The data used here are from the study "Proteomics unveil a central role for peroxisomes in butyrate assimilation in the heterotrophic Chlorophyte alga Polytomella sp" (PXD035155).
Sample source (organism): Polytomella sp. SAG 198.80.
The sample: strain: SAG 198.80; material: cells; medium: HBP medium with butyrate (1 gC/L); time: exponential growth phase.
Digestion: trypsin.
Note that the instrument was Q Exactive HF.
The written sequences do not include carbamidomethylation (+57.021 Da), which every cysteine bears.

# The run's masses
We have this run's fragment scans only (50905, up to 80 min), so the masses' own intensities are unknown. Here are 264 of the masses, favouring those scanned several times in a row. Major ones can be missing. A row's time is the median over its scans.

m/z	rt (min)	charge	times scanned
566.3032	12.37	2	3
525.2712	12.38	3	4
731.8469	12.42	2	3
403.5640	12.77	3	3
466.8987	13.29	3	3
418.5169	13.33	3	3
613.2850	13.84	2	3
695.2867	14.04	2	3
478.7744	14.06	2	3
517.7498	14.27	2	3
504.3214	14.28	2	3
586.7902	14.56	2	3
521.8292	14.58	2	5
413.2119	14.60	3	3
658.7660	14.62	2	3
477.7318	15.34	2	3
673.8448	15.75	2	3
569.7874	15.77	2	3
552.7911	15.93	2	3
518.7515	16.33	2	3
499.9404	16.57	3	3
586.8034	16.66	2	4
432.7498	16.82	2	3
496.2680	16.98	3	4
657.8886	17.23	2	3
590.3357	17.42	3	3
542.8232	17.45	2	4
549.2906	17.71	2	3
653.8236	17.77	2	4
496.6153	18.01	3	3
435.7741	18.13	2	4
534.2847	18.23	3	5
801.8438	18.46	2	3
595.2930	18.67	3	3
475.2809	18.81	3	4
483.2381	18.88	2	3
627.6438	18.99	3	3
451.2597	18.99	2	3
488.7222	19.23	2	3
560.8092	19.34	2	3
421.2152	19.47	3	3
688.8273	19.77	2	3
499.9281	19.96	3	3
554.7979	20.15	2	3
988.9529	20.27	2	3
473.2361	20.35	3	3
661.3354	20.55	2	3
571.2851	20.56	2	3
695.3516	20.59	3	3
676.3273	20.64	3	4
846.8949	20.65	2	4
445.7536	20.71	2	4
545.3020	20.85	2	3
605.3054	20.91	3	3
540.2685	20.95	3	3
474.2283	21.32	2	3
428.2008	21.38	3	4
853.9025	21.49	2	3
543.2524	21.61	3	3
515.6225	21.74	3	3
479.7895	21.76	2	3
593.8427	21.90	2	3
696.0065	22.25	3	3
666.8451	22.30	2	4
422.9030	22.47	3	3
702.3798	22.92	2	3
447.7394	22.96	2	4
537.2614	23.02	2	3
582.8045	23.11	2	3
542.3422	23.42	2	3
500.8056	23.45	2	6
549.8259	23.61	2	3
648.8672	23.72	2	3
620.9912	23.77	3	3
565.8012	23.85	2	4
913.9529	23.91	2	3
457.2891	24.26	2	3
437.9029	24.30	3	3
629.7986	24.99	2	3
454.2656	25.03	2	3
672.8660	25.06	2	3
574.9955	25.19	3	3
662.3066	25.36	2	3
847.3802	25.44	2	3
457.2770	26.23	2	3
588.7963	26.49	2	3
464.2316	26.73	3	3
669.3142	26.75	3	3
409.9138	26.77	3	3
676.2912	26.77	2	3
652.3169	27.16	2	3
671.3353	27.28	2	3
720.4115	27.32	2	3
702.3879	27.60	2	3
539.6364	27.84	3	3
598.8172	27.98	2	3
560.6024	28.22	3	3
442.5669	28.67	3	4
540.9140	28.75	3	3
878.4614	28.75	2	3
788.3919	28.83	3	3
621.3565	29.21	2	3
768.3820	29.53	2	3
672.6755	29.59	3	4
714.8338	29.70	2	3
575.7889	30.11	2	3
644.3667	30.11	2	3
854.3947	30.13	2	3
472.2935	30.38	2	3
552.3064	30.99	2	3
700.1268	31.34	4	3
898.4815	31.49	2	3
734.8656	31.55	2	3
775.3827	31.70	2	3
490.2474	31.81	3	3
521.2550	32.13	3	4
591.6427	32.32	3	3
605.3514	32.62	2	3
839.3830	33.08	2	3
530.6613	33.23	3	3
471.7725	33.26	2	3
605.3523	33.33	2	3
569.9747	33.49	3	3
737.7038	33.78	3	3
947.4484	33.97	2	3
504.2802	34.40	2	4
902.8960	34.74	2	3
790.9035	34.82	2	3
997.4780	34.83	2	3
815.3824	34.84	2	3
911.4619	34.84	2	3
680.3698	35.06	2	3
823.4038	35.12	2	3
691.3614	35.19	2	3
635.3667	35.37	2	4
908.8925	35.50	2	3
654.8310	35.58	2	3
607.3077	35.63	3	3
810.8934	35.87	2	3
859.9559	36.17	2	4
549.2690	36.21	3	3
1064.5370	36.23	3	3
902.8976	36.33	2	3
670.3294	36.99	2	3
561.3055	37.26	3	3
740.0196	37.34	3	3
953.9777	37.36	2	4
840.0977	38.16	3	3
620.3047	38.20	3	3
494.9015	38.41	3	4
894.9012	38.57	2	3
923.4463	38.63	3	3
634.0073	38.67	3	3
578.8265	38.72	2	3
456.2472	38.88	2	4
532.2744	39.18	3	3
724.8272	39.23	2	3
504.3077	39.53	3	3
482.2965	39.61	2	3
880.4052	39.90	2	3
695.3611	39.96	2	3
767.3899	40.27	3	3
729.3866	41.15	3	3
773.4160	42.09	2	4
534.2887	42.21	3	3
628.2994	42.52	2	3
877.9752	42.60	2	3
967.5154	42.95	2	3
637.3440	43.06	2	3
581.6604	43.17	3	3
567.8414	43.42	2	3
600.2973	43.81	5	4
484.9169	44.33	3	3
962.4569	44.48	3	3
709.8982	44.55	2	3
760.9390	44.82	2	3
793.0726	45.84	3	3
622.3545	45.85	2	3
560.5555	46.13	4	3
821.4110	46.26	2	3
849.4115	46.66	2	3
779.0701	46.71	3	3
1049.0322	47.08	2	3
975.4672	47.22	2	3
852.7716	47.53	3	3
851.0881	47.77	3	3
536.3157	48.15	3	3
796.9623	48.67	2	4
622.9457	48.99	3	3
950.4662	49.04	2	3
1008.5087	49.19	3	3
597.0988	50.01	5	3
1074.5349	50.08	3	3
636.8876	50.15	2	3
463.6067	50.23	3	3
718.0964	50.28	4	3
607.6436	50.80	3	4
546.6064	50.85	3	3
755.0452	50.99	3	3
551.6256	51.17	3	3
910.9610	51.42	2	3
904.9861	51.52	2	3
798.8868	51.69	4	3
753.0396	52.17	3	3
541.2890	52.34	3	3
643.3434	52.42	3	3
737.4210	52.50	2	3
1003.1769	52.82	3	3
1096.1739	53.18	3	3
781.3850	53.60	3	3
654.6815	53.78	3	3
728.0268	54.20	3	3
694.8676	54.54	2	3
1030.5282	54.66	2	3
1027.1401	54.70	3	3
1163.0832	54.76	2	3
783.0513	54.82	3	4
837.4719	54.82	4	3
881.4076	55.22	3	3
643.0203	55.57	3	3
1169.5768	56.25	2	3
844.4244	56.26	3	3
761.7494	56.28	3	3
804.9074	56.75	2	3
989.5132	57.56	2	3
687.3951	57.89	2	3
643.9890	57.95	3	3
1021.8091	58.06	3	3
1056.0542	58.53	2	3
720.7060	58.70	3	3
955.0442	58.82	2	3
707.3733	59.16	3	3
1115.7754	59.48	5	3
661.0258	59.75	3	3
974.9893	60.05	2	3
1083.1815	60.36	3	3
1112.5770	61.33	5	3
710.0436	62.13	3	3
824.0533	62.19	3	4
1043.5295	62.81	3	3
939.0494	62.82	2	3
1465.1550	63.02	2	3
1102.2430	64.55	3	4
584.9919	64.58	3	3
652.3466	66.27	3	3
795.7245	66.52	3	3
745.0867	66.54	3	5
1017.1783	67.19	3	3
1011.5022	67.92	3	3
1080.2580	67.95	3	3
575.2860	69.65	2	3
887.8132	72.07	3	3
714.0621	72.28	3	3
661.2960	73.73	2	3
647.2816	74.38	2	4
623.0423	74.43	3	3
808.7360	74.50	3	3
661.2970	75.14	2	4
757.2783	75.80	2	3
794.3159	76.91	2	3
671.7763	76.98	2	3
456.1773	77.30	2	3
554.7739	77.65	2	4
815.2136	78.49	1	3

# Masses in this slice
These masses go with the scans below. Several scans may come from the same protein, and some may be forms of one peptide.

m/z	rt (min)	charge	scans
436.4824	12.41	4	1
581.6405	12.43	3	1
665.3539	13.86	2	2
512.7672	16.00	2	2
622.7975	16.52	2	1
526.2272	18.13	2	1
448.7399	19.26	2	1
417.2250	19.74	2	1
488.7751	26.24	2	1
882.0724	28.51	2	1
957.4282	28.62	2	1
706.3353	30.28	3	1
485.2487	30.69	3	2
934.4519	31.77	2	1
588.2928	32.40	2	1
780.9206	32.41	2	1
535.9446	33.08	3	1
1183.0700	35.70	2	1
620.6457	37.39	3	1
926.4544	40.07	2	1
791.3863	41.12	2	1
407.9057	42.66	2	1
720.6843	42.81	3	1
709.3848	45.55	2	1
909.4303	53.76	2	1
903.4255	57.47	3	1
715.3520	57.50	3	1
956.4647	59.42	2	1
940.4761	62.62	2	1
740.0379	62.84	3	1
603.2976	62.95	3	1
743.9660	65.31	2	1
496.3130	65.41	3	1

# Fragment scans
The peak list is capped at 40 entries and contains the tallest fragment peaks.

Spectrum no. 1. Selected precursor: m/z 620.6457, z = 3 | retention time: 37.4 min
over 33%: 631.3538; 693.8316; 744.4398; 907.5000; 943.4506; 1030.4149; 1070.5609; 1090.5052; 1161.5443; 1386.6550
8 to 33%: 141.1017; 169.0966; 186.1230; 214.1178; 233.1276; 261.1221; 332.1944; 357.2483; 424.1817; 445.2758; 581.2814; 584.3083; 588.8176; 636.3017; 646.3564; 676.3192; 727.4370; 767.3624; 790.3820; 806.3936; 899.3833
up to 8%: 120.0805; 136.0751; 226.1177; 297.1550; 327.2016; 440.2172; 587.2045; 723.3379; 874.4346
Possible peptides:
#1 NVLFPQAFHCTGMPIK, 99%
Identified fragments: 357.2483 y3; 646.3564 y6; 806.3936 y7; 943.4506 y8; 1090.5052 y9; 1161.5443 y10; 581.2814 y10^2; 1386.6550 y12; 693.8316 y12^2; 767.3624 y13^2; 214.1178 b2; 327.2016 b3; 636.3017 y11-18^2; 186.1230 a2; 226.1177 PQ internal; 297.1550 PQA internal; 120.0805 imm F

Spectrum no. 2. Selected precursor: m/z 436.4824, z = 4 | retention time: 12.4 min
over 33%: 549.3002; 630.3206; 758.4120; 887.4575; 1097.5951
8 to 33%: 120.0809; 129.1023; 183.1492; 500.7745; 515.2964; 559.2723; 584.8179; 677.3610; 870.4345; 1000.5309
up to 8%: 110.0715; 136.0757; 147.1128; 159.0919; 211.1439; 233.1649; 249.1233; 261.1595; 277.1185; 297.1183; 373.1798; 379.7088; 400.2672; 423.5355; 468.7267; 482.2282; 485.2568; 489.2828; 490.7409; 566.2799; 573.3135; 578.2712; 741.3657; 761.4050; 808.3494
Possible peptides:
#1 IFEANAPIEKDDRPK, 99%
Identified fragments: 147.1128 y1; 400.2672 y3; 515.2964 y4; 630.3206 y5; 758.4120 y6; 379.7088 y6^2; 887.4575 y7; 500.7745 y8^2; 1097.5951 y9; 549.3002 y9^2; 584.8179 y10^2; 677.3610 y12^2; 261.1595 b2; 129.1023 y1-18; 870.4345 y7-17; 741.3657 b13-18^2; 233.1649 a2; 183.1492 PI-28 internal; 211.1439 PI internal; 249.1233 FE-28 internal; 277.1185 FE internal; 120.0809 imm F

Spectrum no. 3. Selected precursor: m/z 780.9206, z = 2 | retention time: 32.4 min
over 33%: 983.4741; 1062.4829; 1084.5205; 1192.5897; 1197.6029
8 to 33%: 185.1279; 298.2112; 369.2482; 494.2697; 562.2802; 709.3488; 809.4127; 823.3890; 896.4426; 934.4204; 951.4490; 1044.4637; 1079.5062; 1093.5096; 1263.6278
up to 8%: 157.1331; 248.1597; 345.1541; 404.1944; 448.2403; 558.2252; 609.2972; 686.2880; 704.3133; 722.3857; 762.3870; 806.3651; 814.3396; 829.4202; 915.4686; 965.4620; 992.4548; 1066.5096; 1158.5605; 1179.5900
Possible peptides:
#1 ALLALQQNFNAETK, 99%
Identified fragments: 248.1597 y2; 448.2403 y4; 562.2802 y5; 709.3488 y6; 823.3890 y7; 951.4490 y8; 1079.5062 y9; 1192.5897 y10; 1263.6278 y11; 185.1279 b2; 298.2112 b3; 369.2482 b4; 806.3651 y7-17; 934.4204 y8-17; 1062.4829 y9-17; 157.1331 a2

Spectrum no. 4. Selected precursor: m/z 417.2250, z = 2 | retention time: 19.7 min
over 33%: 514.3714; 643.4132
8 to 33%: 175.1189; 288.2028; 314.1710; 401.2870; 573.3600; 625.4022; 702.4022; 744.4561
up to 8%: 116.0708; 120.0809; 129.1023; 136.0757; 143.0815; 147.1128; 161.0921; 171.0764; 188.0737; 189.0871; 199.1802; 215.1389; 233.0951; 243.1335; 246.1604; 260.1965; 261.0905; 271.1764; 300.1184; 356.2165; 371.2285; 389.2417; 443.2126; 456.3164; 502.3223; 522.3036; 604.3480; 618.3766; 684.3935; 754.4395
Possible peptides:
#1 MEALELK, 99%
Identified fragments: 147.1128 y1; 260.1965 y2; 389.2417 y3; 502.3223 y4; 573.3600 y5; 702.4022 y6; 261.0905 b2; 129.1023 y1-18; 371.2285 y3-18; 684.3935 y6-18; 233.0951 a2

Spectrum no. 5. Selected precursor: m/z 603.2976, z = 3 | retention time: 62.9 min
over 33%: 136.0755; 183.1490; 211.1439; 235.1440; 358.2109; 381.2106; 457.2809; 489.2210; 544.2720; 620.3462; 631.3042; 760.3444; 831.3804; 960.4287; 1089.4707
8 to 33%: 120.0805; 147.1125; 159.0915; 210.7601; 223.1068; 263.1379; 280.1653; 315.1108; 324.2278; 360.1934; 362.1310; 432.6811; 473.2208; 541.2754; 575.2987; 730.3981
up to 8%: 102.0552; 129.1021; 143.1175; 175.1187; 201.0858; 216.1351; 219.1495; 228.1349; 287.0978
Possible peptides:
#1 YVPLFVEEAESYFSK, 99%
Identified fragments: 147.1125 y1; 381.2106 y3; 544.2720 y4; 631.3042 y5; 760.3444 y6; 831.3804 y7; 960.4287 y8; 1089.4707 y9; 263.1379 b2; 360.1934 b3; 620.3462 b5; 129.1021 y1-18; 216.1351 y2-18; 235.1440 a2; 183.1490 PL-28 internal; 201.0858 EA internal; 211.1439 PL internal; 358.2109 PLF internal; 457.2809 VPLF internal; 102.0552 imm E; 120.0805 imm F; 136.0755 imm Y

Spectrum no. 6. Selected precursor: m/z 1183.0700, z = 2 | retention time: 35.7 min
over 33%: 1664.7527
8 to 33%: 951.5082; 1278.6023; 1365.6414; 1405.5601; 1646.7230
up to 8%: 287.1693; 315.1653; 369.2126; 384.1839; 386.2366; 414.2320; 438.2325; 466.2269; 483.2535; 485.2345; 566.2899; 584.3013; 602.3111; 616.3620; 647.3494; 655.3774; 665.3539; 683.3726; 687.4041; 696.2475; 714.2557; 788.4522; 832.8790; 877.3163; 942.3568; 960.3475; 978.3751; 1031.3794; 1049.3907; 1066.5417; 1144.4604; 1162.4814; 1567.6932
Possible peptides:
#1 GTGVVTSVPSDSPDDYTALQDLK, 99%
Identified fragments: 616.3620 y5; 687.4041 y6; 788.4522 y7; 951.5082 y8; 1066.5417 y9; 1278.6023 y11; 1365.6414 y12; 1567.6932 y14; 1664.7527 y15; 832.8790 y15^2; 315.1653 b4; 414.2320 b5; 602.3111 b7; 1646.7230 y15-18; 584.3013 b7-18; 683.3726 b8-18; 287.1693 a4; 386.2366 a5

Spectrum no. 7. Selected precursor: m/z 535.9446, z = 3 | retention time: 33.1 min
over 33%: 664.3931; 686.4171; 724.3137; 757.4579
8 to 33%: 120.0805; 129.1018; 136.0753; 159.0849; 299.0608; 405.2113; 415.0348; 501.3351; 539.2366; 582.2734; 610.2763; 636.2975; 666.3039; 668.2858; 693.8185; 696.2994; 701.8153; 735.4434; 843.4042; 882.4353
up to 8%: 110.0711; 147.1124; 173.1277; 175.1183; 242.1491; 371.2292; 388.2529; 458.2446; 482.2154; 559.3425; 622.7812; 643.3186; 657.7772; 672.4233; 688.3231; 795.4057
Possible peptides:
#1 HACIGANFAYLQIK, 99%
Identified fragments: 147.1124 y1; 388.2529 y3; 501.3351 y4; 664.3931 y5; 735.4434 y6; 482.2154 b4; 539.2366 b5; 610.2763 b6; 724.3137 b7; 129.1018 y1-18; 371.2292 y3-17; 242.1491 LQ internal; 405.2113 YLQ internal; 110.0711 imm H; 120.0805 imm F; 136.0753 imm Y

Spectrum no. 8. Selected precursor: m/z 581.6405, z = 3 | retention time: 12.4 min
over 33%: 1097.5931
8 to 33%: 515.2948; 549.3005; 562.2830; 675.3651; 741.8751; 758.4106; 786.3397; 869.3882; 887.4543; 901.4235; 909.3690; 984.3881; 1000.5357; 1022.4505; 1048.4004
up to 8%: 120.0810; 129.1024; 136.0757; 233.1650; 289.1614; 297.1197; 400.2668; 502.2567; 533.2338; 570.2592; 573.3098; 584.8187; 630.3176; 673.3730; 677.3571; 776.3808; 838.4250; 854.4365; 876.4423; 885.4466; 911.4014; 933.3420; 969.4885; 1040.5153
Same neutral mass as scan 2, in a different charge state and at about the same time. Recurring here: scan 2's y4, y5, y6, y7, y9, y9^2, y10^2 and y12^2.
Possible peptides:
#1 IFEANAPIEKDDRPK, 99%
Identified fragments: 400.2668 y3; 515.2948 y4; 630.3176 y5; 758.4106 y6; 887.4543 y7; 1000.5357 y8; 1097.5931 y9; 549.3005 y9^2; 584.8187 y10^2; 677.3571 y12^2; 741.8751 y13^2; 129.1024 y1-18; 233.1650 a2; 120.0810 imm F
Probable co-eluting peptide: VINKDSDEYIGSGDVK, charge 3, m/z 580.29; its peaks: 562.2830 y6; 675.3651 y7; 838.4250 y8; 901.4235 b8

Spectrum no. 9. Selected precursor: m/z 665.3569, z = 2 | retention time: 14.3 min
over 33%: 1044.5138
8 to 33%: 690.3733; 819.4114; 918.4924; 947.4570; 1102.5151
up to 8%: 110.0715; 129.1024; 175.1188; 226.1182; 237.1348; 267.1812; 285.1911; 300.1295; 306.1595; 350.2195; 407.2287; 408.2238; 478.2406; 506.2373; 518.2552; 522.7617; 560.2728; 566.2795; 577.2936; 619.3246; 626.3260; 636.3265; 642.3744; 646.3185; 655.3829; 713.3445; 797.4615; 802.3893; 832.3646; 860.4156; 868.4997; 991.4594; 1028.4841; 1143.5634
Possible peptides:
#1 GKVPQEAIAEMR picked at isotope +1, 99%
Identified fragments: 175.1188 y1; 306.1595 y2; 506.2373 y4; 619.3246 y5; 690.3733 y6; 819.4114 y7; 947.4570 y8; 1044.5138 y9; 522.7617 y9^2; 1143.5634 y10; 285.1911 b3; 802.3893 y7-17; 267.1812 b3-18; 226.1182 PQ internal

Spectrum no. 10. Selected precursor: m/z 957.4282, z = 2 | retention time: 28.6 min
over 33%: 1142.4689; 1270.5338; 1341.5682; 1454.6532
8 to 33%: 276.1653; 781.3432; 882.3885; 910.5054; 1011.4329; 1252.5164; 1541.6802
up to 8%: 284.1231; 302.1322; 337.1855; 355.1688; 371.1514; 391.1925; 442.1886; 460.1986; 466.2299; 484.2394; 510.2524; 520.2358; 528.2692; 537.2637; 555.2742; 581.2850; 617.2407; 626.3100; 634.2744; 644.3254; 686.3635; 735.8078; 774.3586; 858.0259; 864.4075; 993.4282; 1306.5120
Possible peptides:
#1 ATEASLAQMETFNEDTR, 99%
Identified fragments: 276.1653 y2; 391.1925 y3; 520.2358 y4; 634.2744 y5; 781.3432 y6; 882.3885 y7; 1011.4329 y8; 1142.4689 y9; 1270.5338 y10; 1341.5682 y11; 1454.6532 y12; 1541.6802 y13; 302.1322 b3; 460.1986 b5; 644.3254 b7; 617.2407 y5-17; 993.4282 y8-18; 1252.5164 y10-18; 284.1231 b3-18; 442.1886 b5-18; 555.2742 b6-18; 626.3100 b7-18

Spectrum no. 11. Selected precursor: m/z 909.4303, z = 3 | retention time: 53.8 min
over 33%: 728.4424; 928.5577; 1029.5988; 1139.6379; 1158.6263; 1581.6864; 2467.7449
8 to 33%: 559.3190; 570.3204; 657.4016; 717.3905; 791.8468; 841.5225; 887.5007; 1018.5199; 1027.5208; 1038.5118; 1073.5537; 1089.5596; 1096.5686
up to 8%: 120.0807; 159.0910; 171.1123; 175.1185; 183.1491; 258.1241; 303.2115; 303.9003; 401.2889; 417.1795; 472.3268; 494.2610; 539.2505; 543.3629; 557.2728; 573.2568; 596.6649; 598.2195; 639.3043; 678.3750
Possible peptides:
#1 WALADAGDGM(+15.99)DDANFETSIANAAILR picked at isotope +2, 85%
#2 another sequence or form, 15%
Identified fragments: 175.1185 y1; 401.2889 y3; 472.3268 y4; 543.3629 y5; 657.4016 y6; 728.4424 y7; 841.5225 y8; 928.5577 y9; 1029.5988 y10; 1158.6263 y11; 258.1241 b2; 557.2728 b5; 539.2505 b5-18; 120.0807 imm F; 159.0910 imm W

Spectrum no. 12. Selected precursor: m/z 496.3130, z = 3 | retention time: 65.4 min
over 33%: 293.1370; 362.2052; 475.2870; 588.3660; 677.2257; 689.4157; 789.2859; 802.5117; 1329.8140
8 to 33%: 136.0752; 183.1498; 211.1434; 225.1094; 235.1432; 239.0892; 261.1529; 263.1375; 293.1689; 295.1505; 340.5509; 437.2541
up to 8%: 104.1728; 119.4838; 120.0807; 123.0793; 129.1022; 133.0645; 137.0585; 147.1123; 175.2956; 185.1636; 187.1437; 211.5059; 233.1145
Possible peptides:
#1 VYVLPLLTILTNK, 99%
Identified fragments: 147.1123 y1; 261.1529 y2; 588.3660 y5; 689.4157 y6; 802.5117 y7; 263.1375 b2; 362.2052 b3; 475.2870 b4; 129.1022 y1-18; 235.1432 a2; 183.1498 LP-28 internal; 211.1434 LP internal; 136.0752 imm Y

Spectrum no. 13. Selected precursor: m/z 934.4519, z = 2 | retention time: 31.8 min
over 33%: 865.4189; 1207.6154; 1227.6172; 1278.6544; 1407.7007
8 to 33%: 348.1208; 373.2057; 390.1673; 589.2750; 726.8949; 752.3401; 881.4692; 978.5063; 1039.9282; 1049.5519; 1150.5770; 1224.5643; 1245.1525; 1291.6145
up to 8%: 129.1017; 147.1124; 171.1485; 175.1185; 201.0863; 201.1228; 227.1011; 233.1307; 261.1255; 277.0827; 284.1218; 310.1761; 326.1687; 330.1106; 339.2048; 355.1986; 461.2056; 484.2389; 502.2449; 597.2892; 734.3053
Possible peptides:
#1 AEM(+15.99)LEAGTALLYSEPEK, 99%
Identified fragments: 147.1124 y1; 373.2057 y3; 502.2449 y4; 589.2750 y5; 752.3401 y6; 865.4189 y7; 978.5063 y8; 1049.5519 y9; 1150.5770 y10; 1207.6154 y11; 1278.6544 y12; 1407.7007 y13; 201.0863 b2; 348.1208 b3; 461.2056 b4; 129.1017 y1-18; 355.1986 y3-18; 484.2389 y4-18; 284.1218 b3-64; 330.1106 b3-18; 597.2892 b6-64; 227.1011 EP internal; 233.1307 M(+15.99)L-28 internal; 261.1255 M(+15.99)L internal; 277.0827 EM(+15.99) internal; 390.1673 EM(+15.99)L internal

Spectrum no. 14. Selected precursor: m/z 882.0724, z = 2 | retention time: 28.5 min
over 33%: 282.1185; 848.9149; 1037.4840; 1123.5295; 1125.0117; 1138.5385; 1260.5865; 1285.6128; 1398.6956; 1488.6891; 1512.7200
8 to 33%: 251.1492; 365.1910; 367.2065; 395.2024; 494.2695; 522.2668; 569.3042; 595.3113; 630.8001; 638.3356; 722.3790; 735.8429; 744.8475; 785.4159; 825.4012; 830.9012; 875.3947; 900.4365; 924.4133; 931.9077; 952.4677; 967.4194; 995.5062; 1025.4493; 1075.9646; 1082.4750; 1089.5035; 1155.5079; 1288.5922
Possible peptides: no reliable match

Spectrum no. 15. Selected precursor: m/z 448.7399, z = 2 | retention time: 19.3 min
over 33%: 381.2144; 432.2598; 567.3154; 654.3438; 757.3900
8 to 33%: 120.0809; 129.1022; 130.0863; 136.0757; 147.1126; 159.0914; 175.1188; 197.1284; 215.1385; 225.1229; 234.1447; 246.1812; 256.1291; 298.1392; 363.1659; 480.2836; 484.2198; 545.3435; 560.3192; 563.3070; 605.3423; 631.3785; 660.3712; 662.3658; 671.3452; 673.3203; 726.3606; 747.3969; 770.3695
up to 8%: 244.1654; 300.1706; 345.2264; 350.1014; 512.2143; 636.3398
Possible peptides:
#1 ELSSVFSK, 98%
Identified fragments: 147.1126 y1; 234.1447 y2; 381.2144 y3; 480.2836 y4; 567.3154 y5; 654.3438 y6; 129.1022 y1-18; 130.0863 y1-17; 636.3398 y6-18; 225.1229 b2-18; 215.1385 a2; 120.0809 imm F

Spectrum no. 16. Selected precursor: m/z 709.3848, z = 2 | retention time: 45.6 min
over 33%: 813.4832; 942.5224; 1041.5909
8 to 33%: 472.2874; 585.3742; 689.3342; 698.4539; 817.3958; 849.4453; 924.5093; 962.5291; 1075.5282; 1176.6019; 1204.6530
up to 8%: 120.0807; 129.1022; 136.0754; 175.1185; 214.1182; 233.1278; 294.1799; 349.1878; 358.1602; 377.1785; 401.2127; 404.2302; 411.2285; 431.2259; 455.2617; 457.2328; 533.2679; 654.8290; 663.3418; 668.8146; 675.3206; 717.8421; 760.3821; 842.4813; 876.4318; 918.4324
Possible peptides:
#1 AAAYVEDLIPSLR, 99%
Identified fragments: 175.1185 y1; 472.2874 y4; 585.3742 y5; 698.4539 y6; 813.4832 y7; 942.5224 y8; 1041.5909 y9; 1204.6530 y10; 214.1182 b3; 377.1785 b4; 455.2617 y4-17; 924.5093 y8-18; 349.1878 a4; 358.1602 EDL internal; 136.0754 imm Y

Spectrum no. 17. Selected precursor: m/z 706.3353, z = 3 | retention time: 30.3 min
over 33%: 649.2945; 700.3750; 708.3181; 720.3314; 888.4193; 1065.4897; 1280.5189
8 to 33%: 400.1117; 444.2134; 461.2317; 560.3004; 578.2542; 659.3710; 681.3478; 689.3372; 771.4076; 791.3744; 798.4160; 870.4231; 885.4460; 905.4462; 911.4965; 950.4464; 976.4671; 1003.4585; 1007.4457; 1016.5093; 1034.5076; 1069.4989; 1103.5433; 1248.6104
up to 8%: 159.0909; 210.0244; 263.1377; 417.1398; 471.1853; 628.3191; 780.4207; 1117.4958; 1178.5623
Possible peptides:
#1 ALAAATEAVMANDPAAAGMNEK, 90%
Identified fragments: 578.2542 y5; 649.2945 y6; 720.3314 y7; 791.3744 y8; 888.4193 y9; 1003.4585 y10; 1117.4958 y11; 628.3191 b7; 870.4231 y9-18; 681.3478 b8-18; 780.4207 b9-18

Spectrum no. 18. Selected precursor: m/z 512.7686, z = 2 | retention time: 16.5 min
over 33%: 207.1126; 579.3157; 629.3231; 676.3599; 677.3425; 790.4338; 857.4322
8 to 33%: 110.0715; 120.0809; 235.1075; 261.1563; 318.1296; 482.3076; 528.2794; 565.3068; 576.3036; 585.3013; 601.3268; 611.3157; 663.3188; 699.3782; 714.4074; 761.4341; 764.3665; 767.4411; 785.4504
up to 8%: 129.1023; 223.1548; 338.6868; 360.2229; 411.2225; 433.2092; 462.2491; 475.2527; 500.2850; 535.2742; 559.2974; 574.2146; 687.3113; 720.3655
Possible peptides:
#1 SFITTDVNK, 99%
Identified fragments: 261.1563 y2; 360.2229 y3; 475.2527 y4; 576.3036 y5; 677.3425 y6; 790.4338 y7; 235.1075 b2; 129.1023 y1-18; 207.1126 a2; 318.1296 TTD internal; 120.0809 imm F

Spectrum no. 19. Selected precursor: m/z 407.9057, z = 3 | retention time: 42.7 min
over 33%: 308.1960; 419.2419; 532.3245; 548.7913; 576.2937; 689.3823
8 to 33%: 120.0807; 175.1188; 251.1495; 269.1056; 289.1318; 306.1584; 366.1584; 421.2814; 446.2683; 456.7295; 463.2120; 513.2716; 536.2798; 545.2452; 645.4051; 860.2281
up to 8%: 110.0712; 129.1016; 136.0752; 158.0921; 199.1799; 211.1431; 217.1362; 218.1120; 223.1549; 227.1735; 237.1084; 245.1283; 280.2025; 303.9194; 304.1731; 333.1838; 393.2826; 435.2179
Possible peptides:
#1 MHPPLLLLMR picked at isotope +1, 99%
Identified fragments: 175.1188 y1; 306.1584 y2; 419.2419 y3; 532.3245 y4; 645.4051 y5; 269.1056 b2; 366.1584 b3; 463.2120 b4; 576.2937 b5; 689.3823 b6; 158.0921 y1-17; 289.1318 y2-17; 435.2179 a4; 199.1799 LL-28 internal; 211.1431 PL internal; 227.1735 LL internal; 308.1960 PPL internal; 421.2814 PPLL internal; 110.0712 imm H

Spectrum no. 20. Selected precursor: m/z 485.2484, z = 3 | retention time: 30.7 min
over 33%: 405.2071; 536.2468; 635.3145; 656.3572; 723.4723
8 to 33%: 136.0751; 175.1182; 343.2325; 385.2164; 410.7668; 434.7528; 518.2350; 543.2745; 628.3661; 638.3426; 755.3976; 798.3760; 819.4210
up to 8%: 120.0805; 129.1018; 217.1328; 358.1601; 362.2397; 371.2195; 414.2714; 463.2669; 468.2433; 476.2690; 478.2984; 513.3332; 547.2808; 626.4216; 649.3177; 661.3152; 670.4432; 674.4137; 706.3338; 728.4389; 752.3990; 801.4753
Possible peptides:
#1 GLKDELYVMTER, 99%
Identified fragments: 175.1182 y1; 405.2071 y3; 536.2468 y4; 635.3145 y5; 798.3760 y6; 543.2745 b5; 656.3572 b6; 819.4210 b7; 518.2350 y4-18; 638.3426 b6-18; 628.3661 a6; 358.1601 DEL internal; 136.0751 imm Y

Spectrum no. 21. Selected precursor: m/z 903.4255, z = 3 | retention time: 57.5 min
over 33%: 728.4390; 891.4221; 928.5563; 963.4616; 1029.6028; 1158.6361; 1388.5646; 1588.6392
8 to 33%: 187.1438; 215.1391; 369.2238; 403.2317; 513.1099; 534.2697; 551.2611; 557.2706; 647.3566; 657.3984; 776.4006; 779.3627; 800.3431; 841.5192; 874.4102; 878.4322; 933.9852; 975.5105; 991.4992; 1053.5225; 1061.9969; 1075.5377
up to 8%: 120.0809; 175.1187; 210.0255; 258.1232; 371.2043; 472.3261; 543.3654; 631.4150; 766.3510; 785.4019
Possible peptides:
#1 WALADAGDGMDDANFETSIANAAILR, 99%
Identified fragments: 175.1187 y1; 472.3261 y4; 543.3654 y5; 657.3984 y6; 728.4390 y7; 841.5192 y8; 928.5563 y9; 1029.6028 y10; 1158.6361 y11; 258.1232 b2; 371.2043 b3; 557.2706 b5; 800.3431 b8; 120.0809 imm F

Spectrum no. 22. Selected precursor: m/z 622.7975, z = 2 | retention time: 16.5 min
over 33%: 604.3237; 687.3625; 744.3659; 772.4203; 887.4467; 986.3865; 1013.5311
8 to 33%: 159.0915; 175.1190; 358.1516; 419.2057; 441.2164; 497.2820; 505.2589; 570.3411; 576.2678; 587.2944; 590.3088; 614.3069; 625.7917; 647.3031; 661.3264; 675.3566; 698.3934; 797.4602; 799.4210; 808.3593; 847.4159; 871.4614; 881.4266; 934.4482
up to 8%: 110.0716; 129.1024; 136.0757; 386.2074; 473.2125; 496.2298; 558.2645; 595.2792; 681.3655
Possible peptides:
#1 NGWDPAVTEQK, 99%
Identified fragments: 505.2589 y4; 604.3237 y5; 675.3566 y6; 772.4203 y7; 887.4467 y8; 358.1516 b3; 129.1024 y1-18; 386.2074 y3-18; 587.2944 y5-17; 159.0915 imm W

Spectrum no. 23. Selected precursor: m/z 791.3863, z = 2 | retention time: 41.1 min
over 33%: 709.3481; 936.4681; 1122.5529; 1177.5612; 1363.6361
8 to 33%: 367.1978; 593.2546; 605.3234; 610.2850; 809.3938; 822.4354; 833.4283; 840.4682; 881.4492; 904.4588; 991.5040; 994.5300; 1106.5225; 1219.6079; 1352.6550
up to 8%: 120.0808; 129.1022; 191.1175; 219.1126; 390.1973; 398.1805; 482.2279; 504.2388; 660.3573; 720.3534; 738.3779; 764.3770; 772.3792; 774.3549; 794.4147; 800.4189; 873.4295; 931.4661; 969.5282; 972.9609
Possible peptides:
#1 FASGPWNLVQDGYK, 99%
Identified fragments: 367.1978 y3; 482.2279 y4; 610.2850 y5; 709.3481 y6; 822.4354 y7; 936.4681 y8; 1122.5529 y9; 1219.6079 y10; 219.1126 b2; 873.4295 b8; 129.1022 y1-18; 593.2546 y5-17; 191.1175 a2; 398.1805 PWN internal; 120.0808 imm F

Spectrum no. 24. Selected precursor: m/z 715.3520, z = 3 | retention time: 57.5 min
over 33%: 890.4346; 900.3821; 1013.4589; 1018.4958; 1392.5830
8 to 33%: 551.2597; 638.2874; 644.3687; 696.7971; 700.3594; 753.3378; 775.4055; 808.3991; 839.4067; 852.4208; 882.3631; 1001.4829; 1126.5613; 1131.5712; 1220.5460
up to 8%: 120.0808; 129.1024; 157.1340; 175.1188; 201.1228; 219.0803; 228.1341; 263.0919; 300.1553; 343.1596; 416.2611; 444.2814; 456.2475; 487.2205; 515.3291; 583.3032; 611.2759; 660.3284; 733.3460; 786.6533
Possible peptides:
#1 HGNELSFDILQDMEVLQR, 99%
Identified fragments: 175.1188 y1; 416.2611 y3; 515.3291 y4; 644.3687 y5; 775.4055 y6; 890.4346 y7; 1018.4958 y8; 1131.5712 y9; 551.2597 b5; 638.2874 b6; 900.3821 b8; 1013.4589 b9; 1126.5613 b10; 1001.4829 y8-17; 882.3631 b8-18; 201.1228 LS internal; 120.0808 imm F

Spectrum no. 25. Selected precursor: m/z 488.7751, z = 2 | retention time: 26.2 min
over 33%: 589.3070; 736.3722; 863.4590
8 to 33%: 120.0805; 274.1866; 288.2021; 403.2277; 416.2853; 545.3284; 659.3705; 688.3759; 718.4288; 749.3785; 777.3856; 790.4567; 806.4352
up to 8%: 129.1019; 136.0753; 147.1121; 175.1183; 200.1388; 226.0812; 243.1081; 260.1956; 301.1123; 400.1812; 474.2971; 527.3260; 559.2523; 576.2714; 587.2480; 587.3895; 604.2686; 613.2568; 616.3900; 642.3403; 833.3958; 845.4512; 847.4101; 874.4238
Possible peptides:
#1 LGFNEGVLK, 99%
Identified fragments: 147.1121 y1; 260.1956 y2; 416.2853 y4; 545.3284 y5; 659.3705 y6; 806.4352 y7; 863.4590 y8; 129.1019 y1-18; 642.3403 y6-17; 845.4512 y8-18; 301.1123 NEG internal; 400.1812 NEGV internal; 120.0805 imm F

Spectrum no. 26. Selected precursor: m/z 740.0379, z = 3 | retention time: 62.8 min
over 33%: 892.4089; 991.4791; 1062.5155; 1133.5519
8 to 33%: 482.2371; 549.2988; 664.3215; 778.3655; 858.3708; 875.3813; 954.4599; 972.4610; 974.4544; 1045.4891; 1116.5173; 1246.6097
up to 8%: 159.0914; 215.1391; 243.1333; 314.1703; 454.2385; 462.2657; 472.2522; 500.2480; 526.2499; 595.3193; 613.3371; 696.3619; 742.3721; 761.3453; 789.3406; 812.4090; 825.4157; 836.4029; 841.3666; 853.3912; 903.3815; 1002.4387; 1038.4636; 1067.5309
Possible peptides:
#1 ELAWIEETLAAVNNDSSSLR, 99%
Identified fragments: 462.2657 y4; 549.2988 y5; 664.3215 y6; 778.3655 y7; 892.4089 y8; 991.4791 y9; 1062.5155 y10; 1133.5519 y11; 243.1333 b2; 314.1703 b3; 500.2480 b4; 613.3371 b5; 742.3721 b6; 972.4610 b8; 761.3453 y7-17; 875.3813 y8-17; 974.4544 y9-17; 1045.4891 y10-17; 1116.5173 y11-17; 482.2371 b4-18; 595.3193 b5-18; 954.4599 b8-18; 1067.5309 b9-18; 215.1391 a2; 472.2522 a4; 159.0914 imm W

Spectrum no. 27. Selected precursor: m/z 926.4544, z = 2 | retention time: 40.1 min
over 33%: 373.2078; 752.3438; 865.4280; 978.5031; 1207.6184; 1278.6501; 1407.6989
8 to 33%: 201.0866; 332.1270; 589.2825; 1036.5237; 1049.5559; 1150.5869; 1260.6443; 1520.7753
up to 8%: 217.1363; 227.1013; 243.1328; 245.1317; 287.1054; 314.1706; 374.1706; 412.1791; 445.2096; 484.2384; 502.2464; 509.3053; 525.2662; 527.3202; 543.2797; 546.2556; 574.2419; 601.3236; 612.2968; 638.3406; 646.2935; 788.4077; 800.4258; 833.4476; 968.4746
Compared with scan 13, this peptide measures about 16.00 Da lighter. Shared peaks include scan 13's y6, y7, y8, y9, y10, y11, y12 and y13. Moved by the same mass: scan 13's b3 to 332.1270, b4 to 445.2096.
Possible peptides:
#1 AEMLEAGTALLYSEPEK, 99%
Identified fragments: 373.2078 y3; 502.2464 y4; 589.2825 y5; 752.3438 y6; 865.4280 y7; 978.5031 y8; 1049.5559 y9; 1150.5869 y10; 1207.6184 y11; 1278.6501 y12; 1407.6989 y13; 1520.7753 y14; 201.0866 b2; 332.1270 b3; 445.2096 b4; 484.2384 y4-18; 1260.6443 y12-18; 217.1363 ML-28 internal; 227.1013 EP internal; 243.1328 LE internal; 245.1317 ML internal; 314.1706 LEA internal; 374.1706 EML internal

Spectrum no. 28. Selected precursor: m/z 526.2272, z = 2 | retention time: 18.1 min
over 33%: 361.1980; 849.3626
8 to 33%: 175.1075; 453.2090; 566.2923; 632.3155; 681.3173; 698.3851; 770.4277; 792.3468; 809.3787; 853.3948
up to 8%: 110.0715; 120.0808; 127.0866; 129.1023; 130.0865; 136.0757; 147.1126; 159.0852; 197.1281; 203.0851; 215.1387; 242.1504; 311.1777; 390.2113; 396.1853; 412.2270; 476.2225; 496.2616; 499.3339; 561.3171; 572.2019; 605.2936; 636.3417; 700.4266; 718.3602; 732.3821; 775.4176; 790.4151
Possible peptides:
#1 AMGCGVDWR, 99%
Identified fragments: 361.1980 y2; 476.2225 y3; 632.3155 y5; 792.3468 y6; 849.3626 y7; 203.0851 b2
Probable co-eluting peptide: ELQDLYDR, charge 2, m/z 526.26; its peaks: 453.2090 y3; 566.2923 y4; 681.3173 y5; 809.3787 y6

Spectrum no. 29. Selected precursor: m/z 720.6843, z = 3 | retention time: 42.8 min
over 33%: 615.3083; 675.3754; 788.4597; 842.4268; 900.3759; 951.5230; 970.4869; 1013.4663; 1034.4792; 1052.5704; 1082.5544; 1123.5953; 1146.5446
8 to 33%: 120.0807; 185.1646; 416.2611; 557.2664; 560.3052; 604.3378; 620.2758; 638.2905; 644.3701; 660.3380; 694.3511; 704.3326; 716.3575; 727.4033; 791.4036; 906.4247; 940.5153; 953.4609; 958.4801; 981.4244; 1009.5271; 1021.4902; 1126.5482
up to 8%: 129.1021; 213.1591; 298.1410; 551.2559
Against scan 24, the neutral mass is about 16.00 Da heavier. Recurring here: scan 24's b5, b6, b8, b9, b10, y3 and y5. Moved by the same mass: that scan's y6 to 791.4036, y7 to 906.4247, y8 to 1034.4792.
Possible peptides:
#1 HGNELSFDILQDM(+15.99)EVLQR, 99%
Identified fragments: 416.2611 y3; 644.3701 y5; 791.4036 y6; 906.4247 y7; 1034.4792 y8; 551.2559 b5; 638.2905 b6; 900.3759 b8; 1013.4663 b9; 1126.5482 b10; 727.4033 y6-64; 970.4869 y8-64; 620.2758 b6-18; 120.0807 imm F

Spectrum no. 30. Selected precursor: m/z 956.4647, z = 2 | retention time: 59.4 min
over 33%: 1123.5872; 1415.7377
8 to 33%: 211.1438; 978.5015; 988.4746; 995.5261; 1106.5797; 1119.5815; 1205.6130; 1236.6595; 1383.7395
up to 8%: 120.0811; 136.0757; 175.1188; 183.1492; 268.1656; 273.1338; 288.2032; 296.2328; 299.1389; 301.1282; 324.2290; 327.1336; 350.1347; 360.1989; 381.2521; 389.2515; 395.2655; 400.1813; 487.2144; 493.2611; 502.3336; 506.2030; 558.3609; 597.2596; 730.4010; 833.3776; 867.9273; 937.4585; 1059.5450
Possible peptides:
#1 YYDSFIQW(+31.99)QFLTLR, 85%
#2 another sequence or form, 15%
Identified fragments: 175.1188 y1; 288.2032 y2; 389.2515 y3; 502.3336 y4; 995.5261 y7; 1123.5872 y8; 1383.7395 y10; 327.1336 b2; 978.5015 y7-17; 299.1389 a2; 350.1347 DSF internal; 120.0811 imm F; 136.0757 imm Y

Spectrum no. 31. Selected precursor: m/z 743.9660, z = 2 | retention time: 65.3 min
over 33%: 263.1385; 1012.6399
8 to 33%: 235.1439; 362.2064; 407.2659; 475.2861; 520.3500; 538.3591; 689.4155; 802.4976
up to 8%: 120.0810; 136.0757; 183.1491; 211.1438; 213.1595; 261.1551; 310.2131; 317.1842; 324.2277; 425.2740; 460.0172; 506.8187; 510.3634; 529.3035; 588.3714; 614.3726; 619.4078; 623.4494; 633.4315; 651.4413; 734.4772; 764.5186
The same neutral mass as scan 12, at another charge and at about the same time. The peaks in common include that scan's b2, b3, b4, y2, y5, y6 and y7.
Possible peptides:
#1 VYVLPLLTILTNK, 99%
Identified fragments: 261.1551 y2; 588.3714 y5; 689.4155 y6; 802.4976 y7; 506.8187 y9^2; 263.1385 b2; 362.2064 b3; 475.2861 b4; 1012.6399 b9; 235.1439 a2; 183.1491 LP-28 internal; 211.1438 LP internal; 213.1595 VL internal; 310.2131 VLP internal; 324.2277 LPL internal; 425.2740 PLLT internal; 538.3591 PLLTI internal; 651.4413 PLLTIL internal; 136.0757 imm Y

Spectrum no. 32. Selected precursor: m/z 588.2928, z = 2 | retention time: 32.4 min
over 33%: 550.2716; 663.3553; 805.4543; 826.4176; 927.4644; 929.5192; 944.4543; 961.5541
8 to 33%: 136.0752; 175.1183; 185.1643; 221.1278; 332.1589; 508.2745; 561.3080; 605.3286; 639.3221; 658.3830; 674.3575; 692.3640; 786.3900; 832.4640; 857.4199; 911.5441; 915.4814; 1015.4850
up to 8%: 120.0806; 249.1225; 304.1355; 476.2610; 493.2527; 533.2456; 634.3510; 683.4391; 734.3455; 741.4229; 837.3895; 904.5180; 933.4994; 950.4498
Possible peptides:
#1 TFTYIGFGGGR, 99%
Identified fragments: 175.1183 y1; 493.2527 y5; 550.2716 y6; 663.3553 y7; 826.4176 y8; 927.4644 y9; 249.1225 b2; 944.4543 b9; 533.2456 y6-17; 332.1589 b3-18; 221.1278 a2; 120.0806 imm F; 136.0752 imm Y
Probable co-eluting peptide: AGIQLSPDFVK, charge 2, m/z 587.83; its peaks: 508.2745 y4; 605.3286 y5; 692.3640 y6; 933.4994 y8

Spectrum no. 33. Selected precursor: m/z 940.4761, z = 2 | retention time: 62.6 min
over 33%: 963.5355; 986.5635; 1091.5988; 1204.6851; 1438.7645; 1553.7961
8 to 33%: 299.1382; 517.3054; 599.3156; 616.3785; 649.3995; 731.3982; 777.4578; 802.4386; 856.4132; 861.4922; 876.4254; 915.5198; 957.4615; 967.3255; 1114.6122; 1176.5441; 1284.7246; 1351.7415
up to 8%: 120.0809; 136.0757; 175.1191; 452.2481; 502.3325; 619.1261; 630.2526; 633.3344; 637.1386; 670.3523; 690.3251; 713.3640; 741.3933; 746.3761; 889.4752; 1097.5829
Compared with scan 30, the neutral mass is about 31.98 Da lighter. Shared peaks include scan 30's y1 and y4. Shifted by that mass: scan 30's y7 to 963.5355, y8 to 1091.5988, y10 to 1351.7415.
Possible peptides:
#1 YYDSFIQWQFLTLR, 99%
Identified fragments: 175.1191 y1; 502.3325 y4; 649.3995 y5; 777.4578 y6; 963.5355 y7; 1091.5988 y8; 1204.6851 y9; 1351.7415 y10; 1438.7645 y11; 1553.7961 y12; 299.1382 a2; 120.0809 imm F; 136.0757 imm Y

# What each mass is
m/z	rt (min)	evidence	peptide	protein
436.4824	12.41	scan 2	IFEANAPIEKDDRPK	leucine--tRNA ligase (A0A7S0UUZ6)
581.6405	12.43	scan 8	IFEANAPIEKDDRPK	leucine--tRNA ligase (A0A7S0UUZ6)
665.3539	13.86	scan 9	GKVPQEAIAEMR picked at isotope +1	leucine--tRNA ligase (A0A7S0UUZ6)
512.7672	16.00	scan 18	SFITTDVNK	leucine--tRNA ligase (A0A7S0UUZ6)
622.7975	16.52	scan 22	NGWDPAVTEQK	Sterol 14-demethylase (A0A7S0UU60)
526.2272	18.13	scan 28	AMGCGVDWR	leucine--tRNA ligase (A0A7S0UUZ6)
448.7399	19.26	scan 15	ELSSVFSK	Sterol 14-demethylase (A0A7S0UU60)
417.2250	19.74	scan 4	MEALELK	leucine--tRNA ligase (A0A7S0UUZ6)
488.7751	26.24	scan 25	LGFNEGVLK	leucine--tRNA ligase (A0A7S0UUZ6)
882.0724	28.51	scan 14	unlabelled	-
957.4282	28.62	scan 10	ATEASLAQMETFNEDTR	leucine--tRNA ligase (A0A7S0UUZ6)
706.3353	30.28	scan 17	ALAAATEAVMANDPAAAGMNEK	leucine--tRNA ligase (A0A7S0UUZ6)
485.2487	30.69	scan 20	GLKDELYVMTER	leucine--tRNA ligase (A0A7S0UUZ6)
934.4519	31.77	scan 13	AEM(+15.99)LEAGTALLYSEPEK	leucine--tRNA ligase (A0A7S0UUZ6)
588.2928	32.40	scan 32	TFTYIGFGGGR	Sterol 14-demethylase (A0A7S0UU60)
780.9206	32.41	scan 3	ALLALQQNFNAETK	leucine--tRNA ligase (A0A7S0UUZ6)
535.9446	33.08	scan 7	HACIGANFAYLQIK	Sterol 14-demethylase (A0A7S0UU60)
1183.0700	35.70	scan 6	GTGVVTSVPSDSPDDYTALQDLK	leucine--tRNA ligase (A0A7S0UUZ6)
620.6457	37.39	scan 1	NVLFPQAFHCTGMPIK	leucine--tRNA ligase (A0A7S0UUZ6)
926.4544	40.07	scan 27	AEMLEAGTALLYSEPEK	leucine--tRNA ligase (A0A7S0UUZ6)
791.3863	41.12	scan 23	FASGPWNLVQDGYK	Sterol 14-demethylase (A0A7S0UU60)
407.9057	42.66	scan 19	MHPPLLLLMR picked at isotope +1	Sterol 14-demethylase (A0A7S0UU60)
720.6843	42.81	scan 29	HGNELSFDILQDM(+15.99)EVLQR	Sterol 14-demethylase (A0A7S0UU60)
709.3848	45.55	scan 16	AAAYVEDLIPSLR	leucine--tRNA ligase (A0A7S0UUZ6)
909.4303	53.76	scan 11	WALADAGDGM(+15.99)DDANFETSIANAAILR picked at isotope +2	leucine--tRNA ligase (A0A7S0UUZ6)
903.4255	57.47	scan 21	WALADAGDGMDDANFETSIANAAILR	leucine--tRNA ligase (A0A7S0UUZ6)
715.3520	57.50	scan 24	HGNELSFDILQDMEVLQR	Sterol 14-demethylase (A0A7S0UU60)
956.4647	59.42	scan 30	YYDSFIQW(+31.99)QFLTLR	leucine--tRNA ligase (A0A7S0UUZ6)
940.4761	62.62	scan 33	YYDSFIQWQFLTLR	leucine--tRNA ligase (A0A7S0UUZ6)
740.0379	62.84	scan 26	ELAWIEETLAAVNNDSSSLR	leucine--tRNA ligase (A0A7S0UUZ6)
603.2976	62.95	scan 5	YVPLFVEEAESYFSK	Sterol 14-demethylase (A0A7S0UU60)
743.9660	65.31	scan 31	VYVLPLLTILTNK	leucine--tRNA ligase (A0A7S0UUZ6)
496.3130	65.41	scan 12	VYVLPLLTILTNK	leucine--tRNA ligase (A0A7S0UUZ6)

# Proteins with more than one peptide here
- Scans 1, 2, 3, 4, 6, 8, 9, 10, 11, 12, 13, 16, 17, 18, 20, 21, 25, 26, 27, 28, 30, 31 and 33: 18 peptides of leucine--tRNA ligase (PPAR00522_LOCUS6220, A0A7S0UUZ6, Polytomella parva). These scans cover residues 33-47, 85-100, 202-210, 212-234, 277-283, 326-337, 380-415, 478-486, 504-520, 550-566, 659-670, 752-777, 781-800, 930-942, 987-1000 and 1006-1027 of its 1124 residues.
- Scans 5, 7, 15, 19, 22, 23, 24, 29 and 32: 8 peptides of Sterol 14-demethylase (PPAR00522_LOCUS5680, A0A7S0UU60, Polytomella parva). These scans cover residues 53-66, 146-160, 233-240, 310-320, 326-343, 351-360 and 420-444 of its 490 residues.